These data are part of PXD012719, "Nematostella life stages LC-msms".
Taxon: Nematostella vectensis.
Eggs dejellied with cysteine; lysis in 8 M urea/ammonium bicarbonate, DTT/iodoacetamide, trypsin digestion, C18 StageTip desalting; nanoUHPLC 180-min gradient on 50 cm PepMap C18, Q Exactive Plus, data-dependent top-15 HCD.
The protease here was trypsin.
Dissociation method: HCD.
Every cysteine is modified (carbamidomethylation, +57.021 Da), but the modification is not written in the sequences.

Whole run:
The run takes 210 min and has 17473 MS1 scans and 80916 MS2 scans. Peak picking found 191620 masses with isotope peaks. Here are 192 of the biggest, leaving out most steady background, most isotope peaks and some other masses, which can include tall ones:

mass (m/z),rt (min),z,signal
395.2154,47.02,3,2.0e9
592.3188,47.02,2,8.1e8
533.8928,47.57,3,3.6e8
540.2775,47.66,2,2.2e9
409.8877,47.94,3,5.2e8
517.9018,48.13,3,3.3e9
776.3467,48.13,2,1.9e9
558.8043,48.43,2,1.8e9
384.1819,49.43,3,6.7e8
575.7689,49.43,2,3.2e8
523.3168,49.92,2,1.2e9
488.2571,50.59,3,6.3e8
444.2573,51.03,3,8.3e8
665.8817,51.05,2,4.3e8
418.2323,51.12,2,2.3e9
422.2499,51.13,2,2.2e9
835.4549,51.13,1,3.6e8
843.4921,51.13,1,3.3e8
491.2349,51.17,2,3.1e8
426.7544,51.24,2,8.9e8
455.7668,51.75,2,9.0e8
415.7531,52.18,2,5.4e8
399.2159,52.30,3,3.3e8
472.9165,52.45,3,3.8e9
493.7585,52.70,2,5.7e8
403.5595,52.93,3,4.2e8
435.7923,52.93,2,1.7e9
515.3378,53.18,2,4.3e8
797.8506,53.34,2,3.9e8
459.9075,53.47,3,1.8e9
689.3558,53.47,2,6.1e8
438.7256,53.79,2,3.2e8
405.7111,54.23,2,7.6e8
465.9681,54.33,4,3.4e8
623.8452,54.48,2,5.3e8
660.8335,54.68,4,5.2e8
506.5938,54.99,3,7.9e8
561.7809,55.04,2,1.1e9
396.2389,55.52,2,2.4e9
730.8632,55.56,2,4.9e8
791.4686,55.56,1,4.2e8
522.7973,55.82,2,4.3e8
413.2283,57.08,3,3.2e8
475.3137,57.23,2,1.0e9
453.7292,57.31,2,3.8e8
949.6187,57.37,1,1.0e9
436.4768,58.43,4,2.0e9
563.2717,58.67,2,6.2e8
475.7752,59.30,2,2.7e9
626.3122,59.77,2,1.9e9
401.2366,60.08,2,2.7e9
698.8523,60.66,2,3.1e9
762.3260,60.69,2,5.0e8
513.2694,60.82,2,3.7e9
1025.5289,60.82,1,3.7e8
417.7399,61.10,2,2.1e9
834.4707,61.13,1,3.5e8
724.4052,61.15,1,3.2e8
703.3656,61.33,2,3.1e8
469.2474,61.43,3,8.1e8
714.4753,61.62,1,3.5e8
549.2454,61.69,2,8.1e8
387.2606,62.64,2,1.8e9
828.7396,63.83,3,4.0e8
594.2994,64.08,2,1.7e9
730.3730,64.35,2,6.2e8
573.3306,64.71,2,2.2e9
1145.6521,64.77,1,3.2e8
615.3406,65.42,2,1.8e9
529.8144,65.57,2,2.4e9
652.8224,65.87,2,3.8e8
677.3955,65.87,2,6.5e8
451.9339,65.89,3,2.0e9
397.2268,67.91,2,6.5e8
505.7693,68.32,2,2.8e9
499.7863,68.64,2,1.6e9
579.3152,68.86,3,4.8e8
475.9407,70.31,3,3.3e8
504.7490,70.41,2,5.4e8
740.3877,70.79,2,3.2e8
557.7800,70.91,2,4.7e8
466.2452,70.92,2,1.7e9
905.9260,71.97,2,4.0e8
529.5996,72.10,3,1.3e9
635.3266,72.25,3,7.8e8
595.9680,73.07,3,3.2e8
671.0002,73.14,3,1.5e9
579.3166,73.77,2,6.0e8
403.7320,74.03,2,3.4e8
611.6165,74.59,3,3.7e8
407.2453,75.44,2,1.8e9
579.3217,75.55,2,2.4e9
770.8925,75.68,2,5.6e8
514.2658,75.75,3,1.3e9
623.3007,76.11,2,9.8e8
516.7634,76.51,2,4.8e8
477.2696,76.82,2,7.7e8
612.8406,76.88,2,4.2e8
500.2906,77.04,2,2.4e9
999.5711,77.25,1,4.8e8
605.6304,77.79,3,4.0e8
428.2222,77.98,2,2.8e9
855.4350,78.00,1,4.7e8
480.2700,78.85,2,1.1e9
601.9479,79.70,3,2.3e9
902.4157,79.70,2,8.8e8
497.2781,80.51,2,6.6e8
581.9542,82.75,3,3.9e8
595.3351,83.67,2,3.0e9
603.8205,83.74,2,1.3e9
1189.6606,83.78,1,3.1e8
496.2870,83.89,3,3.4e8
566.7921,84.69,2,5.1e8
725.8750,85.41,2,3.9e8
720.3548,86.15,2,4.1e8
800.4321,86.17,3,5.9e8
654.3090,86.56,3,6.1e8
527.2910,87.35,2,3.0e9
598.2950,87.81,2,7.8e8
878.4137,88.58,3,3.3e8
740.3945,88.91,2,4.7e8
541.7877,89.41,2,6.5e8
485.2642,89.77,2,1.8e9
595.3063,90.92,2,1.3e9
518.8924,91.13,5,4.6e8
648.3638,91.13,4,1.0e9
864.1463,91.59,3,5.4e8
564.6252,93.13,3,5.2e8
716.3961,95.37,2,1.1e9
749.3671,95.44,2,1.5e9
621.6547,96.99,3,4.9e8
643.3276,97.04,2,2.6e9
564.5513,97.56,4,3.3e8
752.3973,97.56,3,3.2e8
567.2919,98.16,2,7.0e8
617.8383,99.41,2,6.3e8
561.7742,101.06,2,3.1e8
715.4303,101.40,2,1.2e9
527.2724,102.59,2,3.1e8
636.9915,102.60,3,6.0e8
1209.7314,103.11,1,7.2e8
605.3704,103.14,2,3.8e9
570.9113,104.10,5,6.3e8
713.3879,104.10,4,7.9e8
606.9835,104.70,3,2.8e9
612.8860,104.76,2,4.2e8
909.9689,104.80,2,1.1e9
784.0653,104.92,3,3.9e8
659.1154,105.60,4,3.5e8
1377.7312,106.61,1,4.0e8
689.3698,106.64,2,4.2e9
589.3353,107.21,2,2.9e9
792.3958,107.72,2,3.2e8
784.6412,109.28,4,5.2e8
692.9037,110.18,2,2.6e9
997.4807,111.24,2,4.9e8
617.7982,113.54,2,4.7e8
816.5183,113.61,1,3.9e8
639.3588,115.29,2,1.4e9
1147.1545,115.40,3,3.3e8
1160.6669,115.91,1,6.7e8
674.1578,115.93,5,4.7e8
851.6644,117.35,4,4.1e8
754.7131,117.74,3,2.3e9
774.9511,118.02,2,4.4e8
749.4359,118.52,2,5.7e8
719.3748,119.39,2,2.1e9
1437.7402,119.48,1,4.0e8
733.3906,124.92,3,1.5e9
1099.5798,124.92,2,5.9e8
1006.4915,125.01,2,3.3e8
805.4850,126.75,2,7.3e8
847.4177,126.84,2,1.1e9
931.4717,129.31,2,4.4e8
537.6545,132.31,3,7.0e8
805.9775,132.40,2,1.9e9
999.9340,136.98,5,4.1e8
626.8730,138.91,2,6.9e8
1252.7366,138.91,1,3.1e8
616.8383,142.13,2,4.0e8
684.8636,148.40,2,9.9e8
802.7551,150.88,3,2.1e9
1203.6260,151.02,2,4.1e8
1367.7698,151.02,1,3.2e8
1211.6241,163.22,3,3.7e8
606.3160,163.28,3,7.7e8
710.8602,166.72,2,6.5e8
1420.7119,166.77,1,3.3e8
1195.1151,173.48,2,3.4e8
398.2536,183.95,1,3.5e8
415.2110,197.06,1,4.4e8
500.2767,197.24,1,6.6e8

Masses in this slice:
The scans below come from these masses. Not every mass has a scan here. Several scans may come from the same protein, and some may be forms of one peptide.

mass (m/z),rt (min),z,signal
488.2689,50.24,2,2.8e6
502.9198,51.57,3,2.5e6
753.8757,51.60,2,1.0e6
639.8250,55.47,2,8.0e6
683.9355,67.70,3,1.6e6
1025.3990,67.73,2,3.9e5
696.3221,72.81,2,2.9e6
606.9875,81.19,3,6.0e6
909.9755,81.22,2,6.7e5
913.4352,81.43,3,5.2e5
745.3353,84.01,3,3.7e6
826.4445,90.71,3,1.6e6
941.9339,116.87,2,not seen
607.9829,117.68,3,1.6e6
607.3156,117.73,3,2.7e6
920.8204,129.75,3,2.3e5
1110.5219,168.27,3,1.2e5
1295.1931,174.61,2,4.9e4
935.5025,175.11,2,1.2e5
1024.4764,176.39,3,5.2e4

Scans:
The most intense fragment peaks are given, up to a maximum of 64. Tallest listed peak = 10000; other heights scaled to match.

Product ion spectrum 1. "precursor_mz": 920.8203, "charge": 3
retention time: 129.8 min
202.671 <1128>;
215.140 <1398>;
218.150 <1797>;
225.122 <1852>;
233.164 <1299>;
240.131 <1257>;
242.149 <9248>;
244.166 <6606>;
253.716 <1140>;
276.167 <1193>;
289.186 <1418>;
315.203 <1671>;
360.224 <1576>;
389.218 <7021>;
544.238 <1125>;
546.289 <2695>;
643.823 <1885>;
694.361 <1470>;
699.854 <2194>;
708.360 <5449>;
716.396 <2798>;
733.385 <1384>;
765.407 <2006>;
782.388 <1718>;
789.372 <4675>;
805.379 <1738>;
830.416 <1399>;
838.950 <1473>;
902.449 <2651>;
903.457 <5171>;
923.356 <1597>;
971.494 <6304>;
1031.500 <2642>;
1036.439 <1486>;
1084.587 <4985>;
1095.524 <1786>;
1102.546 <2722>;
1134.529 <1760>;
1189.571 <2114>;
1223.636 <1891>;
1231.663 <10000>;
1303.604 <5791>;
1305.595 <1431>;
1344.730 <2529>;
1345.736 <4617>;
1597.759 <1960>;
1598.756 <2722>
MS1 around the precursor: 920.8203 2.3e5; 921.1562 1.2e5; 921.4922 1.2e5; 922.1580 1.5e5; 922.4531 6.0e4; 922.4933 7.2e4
Putative peptide: KAFEEAEKNSPAIIFIDEIDAIAPK as its M+1 isotope
Match confidence: probable
Source protein: vesicle-fusing ATPase (NEMVEDRAFT_v1g190325, A7SJ61)
Ions assigned: {"y2 +PK": 244.166, "y3 +A": 315.203, "y9": 971.494, "y10 +I": 1084.587, "y11 +F": 1231.663, "y12 +I": 1344.730, "b7": 805.379, "b10 +KNS": 1134.529, "b13++ +PAI": 708.360, "b13-NH3++": 699.854, "y12 isotope": 1345.736}

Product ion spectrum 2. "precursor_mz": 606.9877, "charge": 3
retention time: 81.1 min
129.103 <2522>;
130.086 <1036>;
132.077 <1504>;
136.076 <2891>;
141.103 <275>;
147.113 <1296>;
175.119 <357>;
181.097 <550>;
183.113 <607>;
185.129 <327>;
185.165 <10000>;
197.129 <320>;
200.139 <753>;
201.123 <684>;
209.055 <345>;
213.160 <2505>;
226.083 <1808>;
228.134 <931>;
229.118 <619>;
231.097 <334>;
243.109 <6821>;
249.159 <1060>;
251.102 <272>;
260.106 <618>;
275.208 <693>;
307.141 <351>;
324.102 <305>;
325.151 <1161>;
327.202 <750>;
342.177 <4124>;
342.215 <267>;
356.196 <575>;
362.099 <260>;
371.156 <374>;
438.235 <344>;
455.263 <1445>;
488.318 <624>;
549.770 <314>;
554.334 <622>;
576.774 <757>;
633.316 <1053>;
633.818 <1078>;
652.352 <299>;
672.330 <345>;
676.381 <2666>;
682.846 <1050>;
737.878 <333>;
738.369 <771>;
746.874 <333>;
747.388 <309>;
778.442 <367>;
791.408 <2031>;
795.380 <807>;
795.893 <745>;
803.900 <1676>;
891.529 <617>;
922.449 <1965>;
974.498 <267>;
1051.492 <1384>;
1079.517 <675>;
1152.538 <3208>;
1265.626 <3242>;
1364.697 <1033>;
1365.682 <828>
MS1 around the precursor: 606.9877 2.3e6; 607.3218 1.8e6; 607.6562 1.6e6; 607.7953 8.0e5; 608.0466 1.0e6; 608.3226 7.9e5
Putative peptide: VINQVLTEMDGMNVKK
Match confidence: confident
Source protein: vesicle-fusing ATPase (NEMVEDRAFT_v1g190325, A7SJ61)
Ions assigned: {"y1 +K": 147.113, "y2 +K": 275.208, "y4 +NV": 488.318, "y6 +GM": 676.381, "y7 +D": 791.408, "y8 +M": 922.449, "y9 +E": 1051.492, "y10 +T": 1152.538, "y10++": 576.774, "y11 +L": 1265.626, "y11++": 633.316, "y12 +V": 1364.697, "y12++": 682.846, "y13++ +Q": 746.874, "y14++ +N": 803.900, "b2 +VI": 213.160, "b3 +N": 327.202, "b4 +Q": 455.263, "b5 +V": 554.334, "y1-H2O": 129.103, "y1-NH3": 130.086, "y13-H2O++": 737.878, "y13-NH3++": 738.369, "y14-NH3++": 795.380, "b4-NH3": 438.235, "a2": 185.165, "int(IN-CO)": 200.139, "int(IN)": 228.134, "int(TE)": 231.097, "int(NQ)": 243.109, "int(NQV)": 342.177, "int(NVK)": 342.215, "int(INQ)": 356.196, "y11++ isotope": 633.818}

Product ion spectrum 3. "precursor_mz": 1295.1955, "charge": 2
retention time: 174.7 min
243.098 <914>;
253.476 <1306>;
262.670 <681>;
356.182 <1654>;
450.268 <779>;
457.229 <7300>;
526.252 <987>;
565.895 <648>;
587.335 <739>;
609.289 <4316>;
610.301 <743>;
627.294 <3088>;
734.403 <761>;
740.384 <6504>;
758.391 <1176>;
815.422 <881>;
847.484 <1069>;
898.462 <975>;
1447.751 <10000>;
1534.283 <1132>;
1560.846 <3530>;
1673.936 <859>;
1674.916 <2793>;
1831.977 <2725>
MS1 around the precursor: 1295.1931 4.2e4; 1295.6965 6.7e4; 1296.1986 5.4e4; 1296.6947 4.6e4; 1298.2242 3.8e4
Putative peptide: (+42.01)-AELTSTLGTIIPTSLSDIFHGFVK
Match confidence: confident
Source protein: a variant or close relative of Acetylserotonin O-methyltransferase (NEMVEDRAFT_v1g191334, A7SMH0)
Ions assigned: {"y4": 450.268, "y5 +H": 587.335, "y6 +F": 734.403, "y7 +I": 847.484, "y13": 1447.751, "y14 +I": 1560.846, "y15 +I": 1673.936, "y17 +GT": 1831.977, "b2 +(+42.01)-AE": 243.098, "b3 +L": 356.182, "b4 +T": 457.229, "b7 +STL": 758.391, "b8 +G": 815.422, "b5-H2O": 526.252, "b6-H2O": 627.294, "b7-H2O": 740.384, "b9-H2O": 898.462}

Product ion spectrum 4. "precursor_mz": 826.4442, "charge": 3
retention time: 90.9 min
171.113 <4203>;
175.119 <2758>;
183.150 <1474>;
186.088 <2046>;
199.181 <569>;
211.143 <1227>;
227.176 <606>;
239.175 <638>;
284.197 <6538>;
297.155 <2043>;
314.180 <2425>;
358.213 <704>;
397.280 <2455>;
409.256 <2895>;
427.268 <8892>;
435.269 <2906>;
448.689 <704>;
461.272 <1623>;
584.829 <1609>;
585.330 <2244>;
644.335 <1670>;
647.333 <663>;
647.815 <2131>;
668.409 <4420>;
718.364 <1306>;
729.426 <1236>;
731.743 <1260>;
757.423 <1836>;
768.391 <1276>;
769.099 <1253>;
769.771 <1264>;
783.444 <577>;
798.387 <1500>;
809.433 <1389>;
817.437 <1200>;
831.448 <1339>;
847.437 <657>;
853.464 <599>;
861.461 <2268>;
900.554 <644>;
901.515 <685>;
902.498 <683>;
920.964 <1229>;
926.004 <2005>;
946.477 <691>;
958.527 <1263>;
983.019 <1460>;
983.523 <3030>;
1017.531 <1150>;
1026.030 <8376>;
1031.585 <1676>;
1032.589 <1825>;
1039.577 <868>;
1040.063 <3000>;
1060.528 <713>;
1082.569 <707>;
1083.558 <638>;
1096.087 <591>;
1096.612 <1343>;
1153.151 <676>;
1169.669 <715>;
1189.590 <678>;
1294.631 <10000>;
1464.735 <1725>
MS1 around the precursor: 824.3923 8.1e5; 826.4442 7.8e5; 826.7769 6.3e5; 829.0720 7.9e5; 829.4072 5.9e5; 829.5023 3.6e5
Putative peptide: GQKIPIFSAAGLPHNDIAAQICR
Match confidence: confident
Source protein: Vacuolar proton pump subunit B (NEMVEDRAFT_v1g99968, A7S0L1)
Ions assigned: {"y1 +R": 175.119, "y5": 647.333, "y6 +A": 718.364, "y7 +I": 831.448, "y8 +D": 946.477, "y9 +N": 1060.528, "y11 +PH": 1294.631, "y11++": 647.815, "y13 +GL": 1464.735, "y14++ +A": 768.391, "y16++ +SA": 847.437, "y17++ +F": 920.964, "y19++ +PI": 1026.030, "y20++ +I": 1082.569, "b2 +GQ": 186.088, "b3 +K": 314.180, "b4 +I": 427.268, "y19-NH3++": 1017.531, "b3-NH3": 297.155, "b4-H2O": 409.256, "b15-H2O++": 757.423, "int(GL)": 171.113, "int(IP-CO)": 183.150, "int(IP)": 211.143, "int(PIF)": 358.213}

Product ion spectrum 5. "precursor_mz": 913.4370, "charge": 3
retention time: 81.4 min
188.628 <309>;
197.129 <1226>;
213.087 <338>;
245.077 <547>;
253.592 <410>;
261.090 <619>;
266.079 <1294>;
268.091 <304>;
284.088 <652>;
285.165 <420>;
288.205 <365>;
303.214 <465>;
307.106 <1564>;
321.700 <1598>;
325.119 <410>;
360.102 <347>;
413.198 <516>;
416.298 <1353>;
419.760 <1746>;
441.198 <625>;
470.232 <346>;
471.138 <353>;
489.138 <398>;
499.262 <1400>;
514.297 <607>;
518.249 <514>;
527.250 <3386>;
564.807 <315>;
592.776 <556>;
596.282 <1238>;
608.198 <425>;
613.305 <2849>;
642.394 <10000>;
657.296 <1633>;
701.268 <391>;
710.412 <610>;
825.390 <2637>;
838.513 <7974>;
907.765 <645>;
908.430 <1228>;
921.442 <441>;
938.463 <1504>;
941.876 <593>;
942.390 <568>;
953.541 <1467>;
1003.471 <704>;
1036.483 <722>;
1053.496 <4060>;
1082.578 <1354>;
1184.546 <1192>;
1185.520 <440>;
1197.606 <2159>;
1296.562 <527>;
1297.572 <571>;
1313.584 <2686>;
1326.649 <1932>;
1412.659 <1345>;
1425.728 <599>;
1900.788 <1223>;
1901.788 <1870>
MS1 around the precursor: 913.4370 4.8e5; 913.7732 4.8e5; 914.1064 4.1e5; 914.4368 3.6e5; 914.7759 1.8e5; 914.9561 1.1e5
Putative peptide: QRVDNPDLDMEVEDEDPVPEIRK
Match confidence: confident
Source protein: vesicle-fusing ATPase (NEMVEDRAFT_v1g190325, A7SJ61)
Ions assigned: {"y2 +RK": 303.214, "y3 +I": 416.298, "y5 +PE": 642.394, "y5++": 321.700, "y7 +PV": 838.513, "y7++": 419.760, "y8 +D": 953.541, "y9 +E": 1082.578, "y10 +D": 1197.606, "y11 +E": 1326.649, "y12 +V": 1425.728, "b2 +QR": 285.165, "b4 +VD": 499.262, "b5 +N": 613.305, "b7 +PD": 825.390, "b7++": 413.198, "b8 +L": 938.463, "b9 +D": 1053.496, "b9++": 527.250, "b10 +M": 1184.546, "b10++": 592.776, "b11 +E": 1313.584, "b11++": 657.296, "b12 +V": 1412.659, "b16": 1900.788, "b5-NH3": 596.282, "b8-NH3": 921.442, "b9-NH3": 1036.483, "b9-H2O++": 518.249, "b11-NH3": 1296.562, "b16-H2O++": 941.876, "b16-NH3++": 942.390, "prec-NH3+++": 907.765, "int(PV)": 197.129, "int(PD)": 213.087, "int(ED)": 245.077, "int(ME)": 261.090, "int(DED)": 360.102, "int(PDLD)": 441.198, "b11-NH3 isotope": 1297.572, "b16 isotope": 1901.788}

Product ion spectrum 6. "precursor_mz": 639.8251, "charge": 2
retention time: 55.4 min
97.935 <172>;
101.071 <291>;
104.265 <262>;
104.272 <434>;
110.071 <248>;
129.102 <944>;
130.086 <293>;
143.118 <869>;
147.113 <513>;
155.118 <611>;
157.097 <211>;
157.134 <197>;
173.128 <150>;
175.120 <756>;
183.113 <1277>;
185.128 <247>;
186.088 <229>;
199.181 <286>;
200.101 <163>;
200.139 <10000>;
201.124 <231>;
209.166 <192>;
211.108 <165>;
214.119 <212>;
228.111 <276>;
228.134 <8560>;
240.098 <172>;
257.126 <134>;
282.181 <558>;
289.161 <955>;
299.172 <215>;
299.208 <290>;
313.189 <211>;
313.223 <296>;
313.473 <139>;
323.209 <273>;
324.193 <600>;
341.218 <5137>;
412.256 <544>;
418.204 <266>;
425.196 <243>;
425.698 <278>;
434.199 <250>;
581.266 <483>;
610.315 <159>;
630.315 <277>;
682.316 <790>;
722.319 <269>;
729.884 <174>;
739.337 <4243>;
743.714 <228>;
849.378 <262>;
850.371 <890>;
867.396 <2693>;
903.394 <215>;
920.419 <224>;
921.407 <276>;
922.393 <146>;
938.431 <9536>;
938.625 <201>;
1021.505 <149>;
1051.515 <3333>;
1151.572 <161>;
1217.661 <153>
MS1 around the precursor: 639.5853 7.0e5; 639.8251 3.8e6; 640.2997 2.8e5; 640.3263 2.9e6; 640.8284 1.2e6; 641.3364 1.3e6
Putative peptide: NLIAQGTYENR
Match confidence: confident
Source protein: Vacuolar proton pump subunit B (NEMVEDRAFT_v1g99968, A7S0L1)
Ions assigned: {"y1 +R": 175.120, "y2 +N": 289.161, "y3 +E": 418.204, "y4 +Y": 581.266, "y5 +T": 682.316, "y6 +G": 739.337, "y7 +Q": 867.396, "y7++": 434.199, "y8 +A": 938.431, "y9 +I": 1051.515, "b2 +NL": 228.134, "b3 +I": 341.218, "b4 +A": 412.256, "y7-H2O": 849.378, "y7-NH3": 850.371, "y7-H2O++": 425.196, "y8-H2O": 920.419, "y8-NH3": 921.407, "b2-NH3": 211.108, "b3-H2O": 323.209, "b3-NH3": 324.193, "a2": 200.139, "a3": 313.223, "int(IA-CO)": 157.134, "int(IA)": 185.128, "int(QG)": 186.088, "int(AQG)": 257.126, "int(IAQ)": 313.189, "immonium Q": 101.071}

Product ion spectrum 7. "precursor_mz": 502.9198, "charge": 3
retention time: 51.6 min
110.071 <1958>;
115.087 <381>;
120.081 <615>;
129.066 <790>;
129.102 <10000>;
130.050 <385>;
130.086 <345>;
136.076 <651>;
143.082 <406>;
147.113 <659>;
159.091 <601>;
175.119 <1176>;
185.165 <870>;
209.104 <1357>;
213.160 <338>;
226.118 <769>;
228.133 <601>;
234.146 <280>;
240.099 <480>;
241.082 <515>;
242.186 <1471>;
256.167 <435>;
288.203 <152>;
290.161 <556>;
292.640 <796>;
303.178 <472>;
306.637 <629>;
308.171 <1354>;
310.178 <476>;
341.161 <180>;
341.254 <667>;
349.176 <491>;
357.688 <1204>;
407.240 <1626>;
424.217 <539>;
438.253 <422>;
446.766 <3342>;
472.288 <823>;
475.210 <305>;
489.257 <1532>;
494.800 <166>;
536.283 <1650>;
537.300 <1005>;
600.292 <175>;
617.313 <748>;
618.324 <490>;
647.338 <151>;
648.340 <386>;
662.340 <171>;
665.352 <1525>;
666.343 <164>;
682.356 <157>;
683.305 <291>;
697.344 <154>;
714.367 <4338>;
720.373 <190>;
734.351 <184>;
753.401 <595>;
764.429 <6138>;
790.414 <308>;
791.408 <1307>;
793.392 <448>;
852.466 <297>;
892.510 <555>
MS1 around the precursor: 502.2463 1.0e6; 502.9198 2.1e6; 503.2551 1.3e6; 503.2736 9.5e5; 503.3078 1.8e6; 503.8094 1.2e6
Putative peptide: HAVVEEQPQWQR
Match confidence: confident
Source protein: Acetylserotonin O-methyltransferase (NEMVEDRAFT_v1g191334, A7SMH0)
Ions assigned: {"y1 +R": 175.119, "y2 +Q": 303.178, "y3 +W": 489.257, "y4 +Q": 617.313, "y5 +P": 714.367, "y5++": 357.688, "y9++": 600.292, "b2 +HA": 209.104, "b3 +V": 308.171, "b4 +V": 407.240, "b5 +E": 536.283, "y5-NH3": 697.344, "y5-NH3++": 349.176, "b3-H2O": 290.161, "immonium H": 110.071, "immonium W": 159.091}

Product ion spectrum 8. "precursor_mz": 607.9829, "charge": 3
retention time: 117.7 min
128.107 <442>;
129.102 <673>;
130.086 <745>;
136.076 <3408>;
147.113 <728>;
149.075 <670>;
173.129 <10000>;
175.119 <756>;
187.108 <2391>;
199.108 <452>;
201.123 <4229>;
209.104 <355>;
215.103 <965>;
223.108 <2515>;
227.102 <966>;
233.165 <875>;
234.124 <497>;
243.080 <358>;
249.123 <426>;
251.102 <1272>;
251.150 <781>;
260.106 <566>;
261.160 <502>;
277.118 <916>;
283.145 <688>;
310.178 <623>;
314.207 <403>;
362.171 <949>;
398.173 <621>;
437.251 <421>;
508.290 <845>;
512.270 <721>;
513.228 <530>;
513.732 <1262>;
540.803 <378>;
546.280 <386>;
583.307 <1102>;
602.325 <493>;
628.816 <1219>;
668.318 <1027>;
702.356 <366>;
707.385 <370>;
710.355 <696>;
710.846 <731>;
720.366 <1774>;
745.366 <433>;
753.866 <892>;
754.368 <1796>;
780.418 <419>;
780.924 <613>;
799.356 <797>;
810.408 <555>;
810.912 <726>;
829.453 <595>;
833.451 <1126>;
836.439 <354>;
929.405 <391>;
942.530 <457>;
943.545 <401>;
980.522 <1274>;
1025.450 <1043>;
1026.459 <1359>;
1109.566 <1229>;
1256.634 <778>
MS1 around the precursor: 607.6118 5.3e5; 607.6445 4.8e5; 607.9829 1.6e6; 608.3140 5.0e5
Putative peptide: SLISYFEFLHATTYK as its M+2 isotope
Match confidence: confident
Source protein: a variant or close relative of Acetylserotonin O-methyltransferase (NEMVEDRAFT_v1g191334, A7SMH0)
Ions assigned: {"y1 +K": 147.113, "y2 +Y": 310.178, "y4 +TT": 512.270, "y5 +A": 583.307, "y6 +H": 720.366, "y7 +L": 833.451, "y8 +F": 980.522, "y9 +E": 1109.566, "y10 +F": 1256.634, "y10++": 628.816, "y11++ +Y": 710.355, "y12++ +S": 753.866, "y13++ +I": 810.408, "b2 +SL": 201.123, "b3 +I": 314.207, "y1-H2O": 129.102, "y1-NH3": 130.086, "y6-H2O": 702.356, "y9-H2O++": 546.280, "a2": 173.129, "int(HA)": 209.104, "int(SY-CO)": 223.108, "int(FL-CO)": 233.165, "int(FE-CO)": 249.123, "int(SY)": 251.102, "int(LH)": 251.150, "int(FL)": 261.160, "int(FE)": 277.118, "int(SYF)": 398.173, "immonium Y": 136.076, "y12++ isotope": 754.368, "y13++ isotope": 810.912}

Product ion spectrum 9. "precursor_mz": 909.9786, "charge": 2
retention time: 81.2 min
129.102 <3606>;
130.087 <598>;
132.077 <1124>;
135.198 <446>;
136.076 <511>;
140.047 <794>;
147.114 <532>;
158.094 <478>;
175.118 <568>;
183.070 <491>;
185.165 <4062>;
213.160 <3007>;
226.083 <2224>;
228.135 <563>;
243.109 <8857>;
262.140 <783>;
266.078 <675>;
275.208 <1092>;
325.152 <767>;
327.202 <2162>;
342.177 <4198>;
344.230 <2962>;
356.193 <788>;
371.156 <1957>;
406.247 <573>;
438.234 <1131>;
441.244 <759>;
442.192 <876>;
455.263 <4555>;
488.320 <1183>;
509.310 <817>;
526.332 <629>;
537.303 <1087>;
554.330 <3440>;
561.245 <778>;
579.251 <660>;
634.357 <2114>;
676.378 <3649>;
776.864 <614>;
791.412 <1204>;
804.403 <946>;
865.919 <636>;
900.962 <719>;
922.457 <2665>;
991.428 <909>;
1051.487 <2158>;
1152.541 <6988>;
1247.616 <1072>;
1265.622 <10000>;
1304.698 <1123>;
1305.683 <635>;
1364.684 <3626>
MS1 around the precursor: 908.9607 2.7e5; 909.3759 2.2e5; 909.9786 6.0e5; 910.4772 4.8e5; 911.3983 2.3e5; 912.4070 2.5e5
The same neutral mass as scan 2, at another charge and at about the same time. Shared peaks include that scan's y4, y6, y7, y8, y9, y10, y11 and y12.
Putative peptide: VINQVLTEMDGMNVKK
Match confidence: confident
Source protein: vesicle-fusing ATPase (NEMVEDRAFT_v1g190325, A7SJ61)
Ions assigned: {"y1 +K": 147.114, "y2 +K": 275.208, "y4 +NV": 488.320, "y6 +GM": 676.378, "y7 +D": 791.412, "y8 +M": 922.457, "y9 +E": 1051.487, "y10 +T": 1152.541, "y11 +L": 1265.622, "y12 +V": 1364.684, "b2 +VI": 213.160, "b3 +N": 327.202, "b4 +Q": 455.263, "b5 +V": 554.330, "y1-H2O": 129.102, "y1-NH3": 130.087, "y11-H2O": 1247.616, "b4-NH3": 438.234, "b5-NH3": 537.303, "a2": 185.165, "a5": 526.332, "prec-H2O++": 900.962, "int(IN)": 228.135, "int(NQ)": 243.109, "int(NQV)": 342.177, "int(INQ)": 356.193}

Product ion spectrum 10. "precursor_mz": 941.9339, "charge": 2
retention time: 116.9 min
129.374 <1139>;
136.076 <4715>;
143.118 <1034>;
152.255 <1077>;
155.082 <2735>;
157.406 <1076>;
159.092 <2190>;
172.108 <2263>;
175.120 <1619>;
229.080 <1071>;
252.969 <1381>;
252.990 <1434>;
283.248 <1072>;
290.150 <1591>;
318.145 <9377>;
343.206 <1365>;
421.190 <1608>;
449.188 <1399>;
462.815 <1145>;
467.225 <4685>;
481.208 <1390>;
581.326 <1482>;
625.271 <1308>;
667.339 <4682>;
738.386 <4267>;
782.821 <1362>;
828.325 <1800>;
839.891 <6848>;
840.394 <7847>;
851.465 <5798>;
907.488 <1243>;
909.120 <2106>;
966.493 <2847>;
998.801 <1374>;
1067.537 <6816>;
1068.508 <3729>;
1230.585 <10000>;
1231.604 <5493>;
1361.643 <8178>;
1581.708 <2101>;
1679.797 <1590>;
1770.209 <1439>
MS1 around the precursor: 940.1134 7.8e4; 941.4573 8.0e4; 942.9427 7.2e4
Putative peptide: GFPGYMYTDLATVYER
Match confidence: confident
Source protein: Vacuolar proton pump subunit B (NEMVEDRAFT_v1g99968, A7S0L1)
Ions assigned: {"y1 +R": 175.120, "y3 +YE": 467.225, "y5 +TV": 667.339, "y6 +A": 738.386, "y7 +L": 851.465, "y8 +D": 966.493, "y9 +T": 1067.537, "y10 +Y": 1230.585, "y11 +M": 1361.643, "y13 +GY": 1581.708, "y14++ +P": 839.891, "int(PG)": 155.082, "int(PGY)": 318.145, "int(PGYM)": 449.188, "immonium Y": 136.076, "y14++ isotope": 840.394}

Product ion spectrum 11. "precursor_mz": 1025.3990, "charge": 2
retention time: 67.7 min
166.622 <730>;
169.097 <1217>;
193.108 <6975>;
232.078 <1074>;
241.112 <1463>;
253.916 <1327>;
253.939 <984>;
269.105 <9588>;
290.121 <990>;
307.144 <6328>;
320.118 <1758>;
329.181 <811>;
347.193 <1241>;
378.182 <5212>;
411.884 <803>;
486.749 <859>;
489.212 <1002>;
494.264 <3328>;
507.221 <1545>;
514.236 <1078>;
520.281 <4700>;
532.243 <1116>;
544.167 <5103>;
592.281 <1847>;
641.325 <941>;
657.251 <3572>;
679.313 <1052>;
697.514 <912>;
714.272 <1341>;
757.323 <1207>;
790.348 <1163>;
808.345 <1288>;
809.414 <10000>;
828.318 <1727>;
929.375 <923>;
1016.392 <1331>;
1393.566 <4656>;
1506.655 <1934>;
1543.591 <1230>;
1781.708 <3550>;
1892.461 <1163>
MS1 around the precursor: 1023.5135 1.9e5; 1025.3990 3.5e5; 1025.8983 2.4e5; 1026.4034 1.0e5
Putative peptide: HMCDLGGGTGCFSYEACK
Match confidence: confident
Source protein: Acetylserotonin O-methyltransferase (NEMVEDRAFT_v1g191334, A7SMH0)
Ions assigned: {"y2 +CK": 307.144, "y3 +A": 378.182, "y4 +E": 507.221, "y6 +SY": 757.323, "y13": 1393.566, "y14 +L": 1506.655, "y16 +CD": 1781.708, "b2 +HM": 269.105, "b4 +CD": 544.167, "b5 +L": 657.251, "b6 +G": 714.272, "b8 +GG": 828.318, "b9 +T": 929.375, "b14": 1543.591, "y2-NH3": 290.121, "y4-H2O": 489.212, "a2": 241.112, "prec-H2O++": 1016.392, "int(AC)": 232.078}

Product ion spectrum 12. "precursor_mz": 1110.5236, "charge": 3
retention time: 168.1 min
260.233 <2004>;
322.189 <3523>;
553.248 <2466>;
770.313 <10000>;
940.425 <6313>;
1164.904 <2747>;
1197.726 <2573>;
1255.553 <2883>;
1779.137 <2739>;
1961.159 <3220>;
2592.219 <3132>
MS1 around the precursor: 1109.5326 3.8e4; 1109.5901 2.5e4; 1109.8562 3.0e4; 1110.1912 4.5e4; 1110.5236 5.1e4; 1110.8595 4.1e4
Putative peptide: EKMDLIDLEDETIDAEVLDSLAVSMDDFR as its M+2 isotope
Match confidence: possible
Source protein: vesicle-fusing ATPase (NEMVEDRAFT_v1g190325, A7SJ61), if the peptide is right
Ions assigned: {"y2 +FR": 322.189, "y6": 770.313, "y8 +AV": 940.425, "y11 +DSL": 1255.553}

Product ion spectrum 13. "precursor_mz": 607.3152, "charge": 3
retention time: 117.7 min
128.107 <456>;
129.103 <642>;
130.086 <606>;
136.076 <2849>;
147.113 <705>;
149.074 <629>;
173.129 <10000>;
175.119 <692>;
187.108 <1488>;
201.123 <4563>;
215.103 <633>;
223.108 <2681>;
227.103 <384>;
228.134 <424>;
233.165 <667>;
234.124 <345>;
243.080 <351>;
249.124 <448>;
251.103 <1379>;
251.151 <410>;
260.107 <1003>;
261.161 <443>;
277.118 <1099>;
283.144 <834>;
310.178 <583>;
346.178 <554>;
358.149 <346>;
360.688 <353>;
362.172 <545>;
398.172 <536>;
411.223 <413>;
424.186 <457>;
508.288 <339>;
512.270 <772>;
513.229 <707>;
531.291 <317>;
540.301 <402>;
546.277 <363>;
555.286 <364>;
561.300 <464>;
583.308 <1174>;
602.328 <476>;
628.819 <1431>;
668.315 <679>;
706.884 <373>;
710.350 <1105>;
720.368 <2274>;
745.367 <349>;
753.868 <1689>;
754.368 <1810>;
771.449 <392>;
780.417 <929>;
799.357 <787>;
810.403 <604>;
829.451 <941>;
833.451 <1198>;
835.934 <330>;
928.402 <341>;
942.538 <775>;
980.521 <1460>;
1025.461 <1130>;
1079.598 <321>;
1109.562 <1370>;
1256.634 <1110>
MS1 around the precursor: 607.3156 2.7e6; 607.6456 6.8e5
Putative peptide: SLISYFEFLHATTYK
Match confidence: confident
Source protein: a variant or close relative of Acetylserotonin O-methyltransferase (NEMVEDRAFT_v1g191334, A7SMH0)
Ions assigned: {"y1 +K": 147.113, "y2 +Y": 310.178, "y3 +T": 411.223, "y4 +T": 512.270, "y5 +A": 583.308, "y6 +H": 720.368, "y6++": 360.688, "y7 +L": 833.451, "y8 +F": 980.521, "y9 +E": 1109.562, "y9++": 555.286, "y10 +F": 1256.634, "y10++": 628.819, "y11++ +Y": 710.350, "y12++ +S": 753.868, "y13++ +I": 810.403, "b2 +SL": 201.123, "y1-H2O": 129.103, "y1-NH3": 130.086, "y9-H2O++": 546.277, "a2": 173.129, "int(SY-CO)": 223.108, "int(FL-CO)": 233.165, "int(FE-CO)": 249.124, "int(SY)": 251.103, "int(LH)": 251.151, "int(FL)": 261.161, "int(FE)": 277.118, "int(SYF)": 398.172, "int(FEF)": 424.186, "immonium Y": 136.076, "y12++ isotope": 754.368}

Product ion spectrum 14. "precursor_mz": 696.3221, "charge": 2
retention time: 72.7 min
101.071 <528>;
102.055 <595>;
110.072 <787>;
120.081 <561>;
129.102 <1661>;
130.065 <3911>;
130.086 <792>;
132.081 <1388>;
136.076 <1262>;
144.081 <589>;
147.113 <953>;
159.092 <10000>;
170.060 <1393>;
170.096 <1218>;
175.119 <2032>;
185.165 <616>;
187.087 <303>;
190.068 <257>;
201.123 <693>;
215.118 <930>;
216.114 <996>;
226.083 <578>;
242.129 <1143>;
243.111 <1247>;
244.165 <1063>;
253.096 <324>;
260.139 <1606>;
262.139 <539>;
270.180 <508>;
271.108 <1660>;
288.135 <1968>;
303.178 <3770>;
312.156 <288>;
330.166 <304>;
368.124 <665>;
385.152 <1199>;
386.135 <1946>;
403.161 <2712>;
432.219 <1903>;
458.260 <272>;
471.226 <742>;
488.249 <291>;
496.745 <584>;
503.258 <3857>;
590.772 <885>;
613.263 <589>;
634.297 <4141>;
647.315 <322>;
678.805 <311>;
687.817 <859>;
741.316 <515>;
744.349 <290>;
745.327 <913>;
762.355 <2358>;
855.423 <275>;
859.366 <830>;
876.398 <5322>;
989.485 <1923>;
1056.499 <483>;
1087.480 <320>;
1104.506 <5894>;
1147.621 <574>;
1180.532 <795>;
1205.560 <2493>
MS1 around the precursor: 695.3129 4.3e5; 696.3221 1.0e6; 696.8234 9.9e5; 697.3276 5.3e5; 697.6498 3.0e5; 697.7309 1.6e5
Putative peptide: no peptide assigned

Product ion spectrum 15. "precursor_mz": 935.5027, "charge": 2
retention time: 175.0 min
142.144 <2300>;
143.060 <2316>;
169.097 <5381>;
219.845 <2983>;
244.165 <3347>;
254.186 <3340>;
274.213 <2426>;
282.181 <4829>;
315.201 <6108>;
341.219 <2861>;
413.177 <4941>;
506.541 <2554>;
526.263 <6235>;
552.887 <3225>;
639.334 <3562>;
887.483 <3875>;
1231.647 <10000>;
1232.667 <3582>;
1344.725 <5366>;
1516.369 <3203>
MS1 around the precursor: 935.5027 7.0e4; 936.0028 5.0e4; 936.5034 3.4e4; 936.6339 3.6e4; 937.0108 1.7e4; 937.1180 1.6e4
Putative peptide: (+43.01)-NSPAIIFIDEIDAIAPK
Match confidence: possible
Source protein: vesicle-fusing ATPase (NEMVEDRAFT_v1g190325, A7SJ61), if the peptide is right
Ions assigned: {"y2 +PK": 244.165, "y3 +A": 315.201, "y11": 1231.647, "y12 +I": 1344.725, "b4": 413.177, "b5 +I": 526.263, "b6 +I": 639.334, "int(PA)": 169.097, "int(PAI)": 282.181}

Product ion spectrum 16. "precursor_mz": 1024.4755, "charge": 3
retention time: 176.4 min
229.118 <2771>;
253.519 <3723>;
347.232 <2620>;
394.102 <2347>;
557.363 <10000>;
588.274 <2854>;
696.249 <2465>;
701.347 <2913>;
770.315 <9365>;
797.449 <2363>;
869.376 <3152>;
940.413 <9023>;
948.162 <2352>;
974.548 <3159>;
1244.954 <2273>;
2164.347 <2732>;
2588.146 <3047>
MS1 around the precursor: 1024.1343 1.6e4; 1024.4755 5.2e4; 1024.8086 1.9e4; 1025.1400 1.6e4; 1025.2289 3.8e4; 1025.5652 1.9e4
Putative peptide: MDLIDLEDETIDAEVLDSLAVSMDDFR as its M+1 isotope
Match confidence: possible
Source protein: vesicle-fusing ATPase (NEMVEDRAFT_v1g190325, A7SJ61), if the peptide is right
Ions assigned: {"y6": 770.315, "y7 +V": 869.376, "y8 +A": 940.413, "b5": 588.274, "b6 +L": 701.347, "int(DL)": 229.118}

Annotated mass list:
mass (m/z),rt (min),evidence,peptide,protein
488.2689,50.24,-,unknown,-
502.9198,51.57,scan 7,HAVVEEQPQWQR,Acetylserotonin O-methyltransferase (A7SMH0)
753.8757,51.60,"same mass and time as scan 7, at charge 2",HAVVEEQPQWQR,Acetylserotonin O-methyltransferase (A7SMH0)
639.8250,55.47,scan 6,NLIAQGTYENR,Vacuolar proton pump subunit B (A7S0L1)
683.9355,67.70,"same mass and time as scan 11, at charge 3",HMCDLGGGTGCFSYEACK,Acetylserotonin O-methyltransferase (A7SMH0)
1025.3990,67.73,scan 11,HMCDLGGGTGCFSYEACK,Acetylserotonin O-methyltransferase (A7SMH0)
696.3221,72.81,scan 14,unknown,-
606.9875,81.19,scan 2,VINQVLTEMDGMNVKK,vesicle-fusing ATPase (A7SJ61)
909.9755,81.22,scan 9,VINQVLTEMDGMNVKK,vesicle-fusing ATPase (A7SJ61)
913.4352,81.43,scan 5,QRVDNPDLDMEVEDEDPVPEIRK,vesicle-fusing ATPase (A7SJ61)
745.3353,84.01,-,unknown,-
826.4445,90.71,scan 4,GQKIPIFSAAGLPHNDIAAQICR,Vacuolar proton pump subunit B (A7S0L1)
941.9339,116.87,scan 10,GFPGYMYTDLATVYER,Vacuolar proton pump subunit B (A7S0L1)
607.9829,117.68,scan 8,SLISYFEFLHATTYK as its M+2 isotope,a variant or close relative of Acetylserotonin O-methyltransferase (A7SMH0)
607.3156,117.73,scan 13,SLISYFEFLHATTYK,a variant or close relative of Acetylserotonin O-methyltransferase (A7SMH0)
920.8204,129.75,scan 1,KAFEEAEKNSPAIIFIDEIDAIAPK as its M+1 isotope,vesicle-fusing ATPase (A7SJ61)
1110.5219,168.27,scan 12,EKMDLIDLEDETIDAEVLDSLAVSMDDFR as its M+2 isotope (uncertain),"vesicle-fusing ATPase (A7SJ61), if the peptide is right"
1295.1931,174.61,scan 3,(+42.01)-AELTSTLGTIIPTSLSDIFHGFVK,a variant or close relative of Acetylserotonin O-methyltransferase (A7SMH0)
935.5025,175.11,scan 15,(+43.01)-NSPAIIFIDEIDAIAPK (only a guess),"vesicle-fusing ATPase (A7SJ61), if the peptide is right"
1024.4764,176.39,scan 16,MDLIDLEDETIDAEVLDSLAVSMDDFR as its M+1 isotope (uncertain),"vesicle-fusing ATPase (A7SJ61), if the peptide is right"

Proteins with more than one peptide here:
- Scans 1, 2, 5 and 9: 3 peptides of vesicle-fusing ATPase (NEMVEDRAFT_v1g190325, A7SJ61). These scans cover residues 283-307, 595-610 and 707-729 of its 807 residues. Scans 12, 15 and 16 may belong here too.
- Scans 3, 7, 8, 11 and 13: 4 peptides of Acetylserotonin O-methyltransferase (NEMVEDRAFT_v1g191334, A7SMH0) or of its close relatives.
- Scans 4, 6 and 10: 3 peptides of Vacuolar proton pump subunit B (NEMVEDRAFT_v1g99968, A7S0L1). These scans cover residues 167-189, 303-318 and 442-452 of its 491 residues.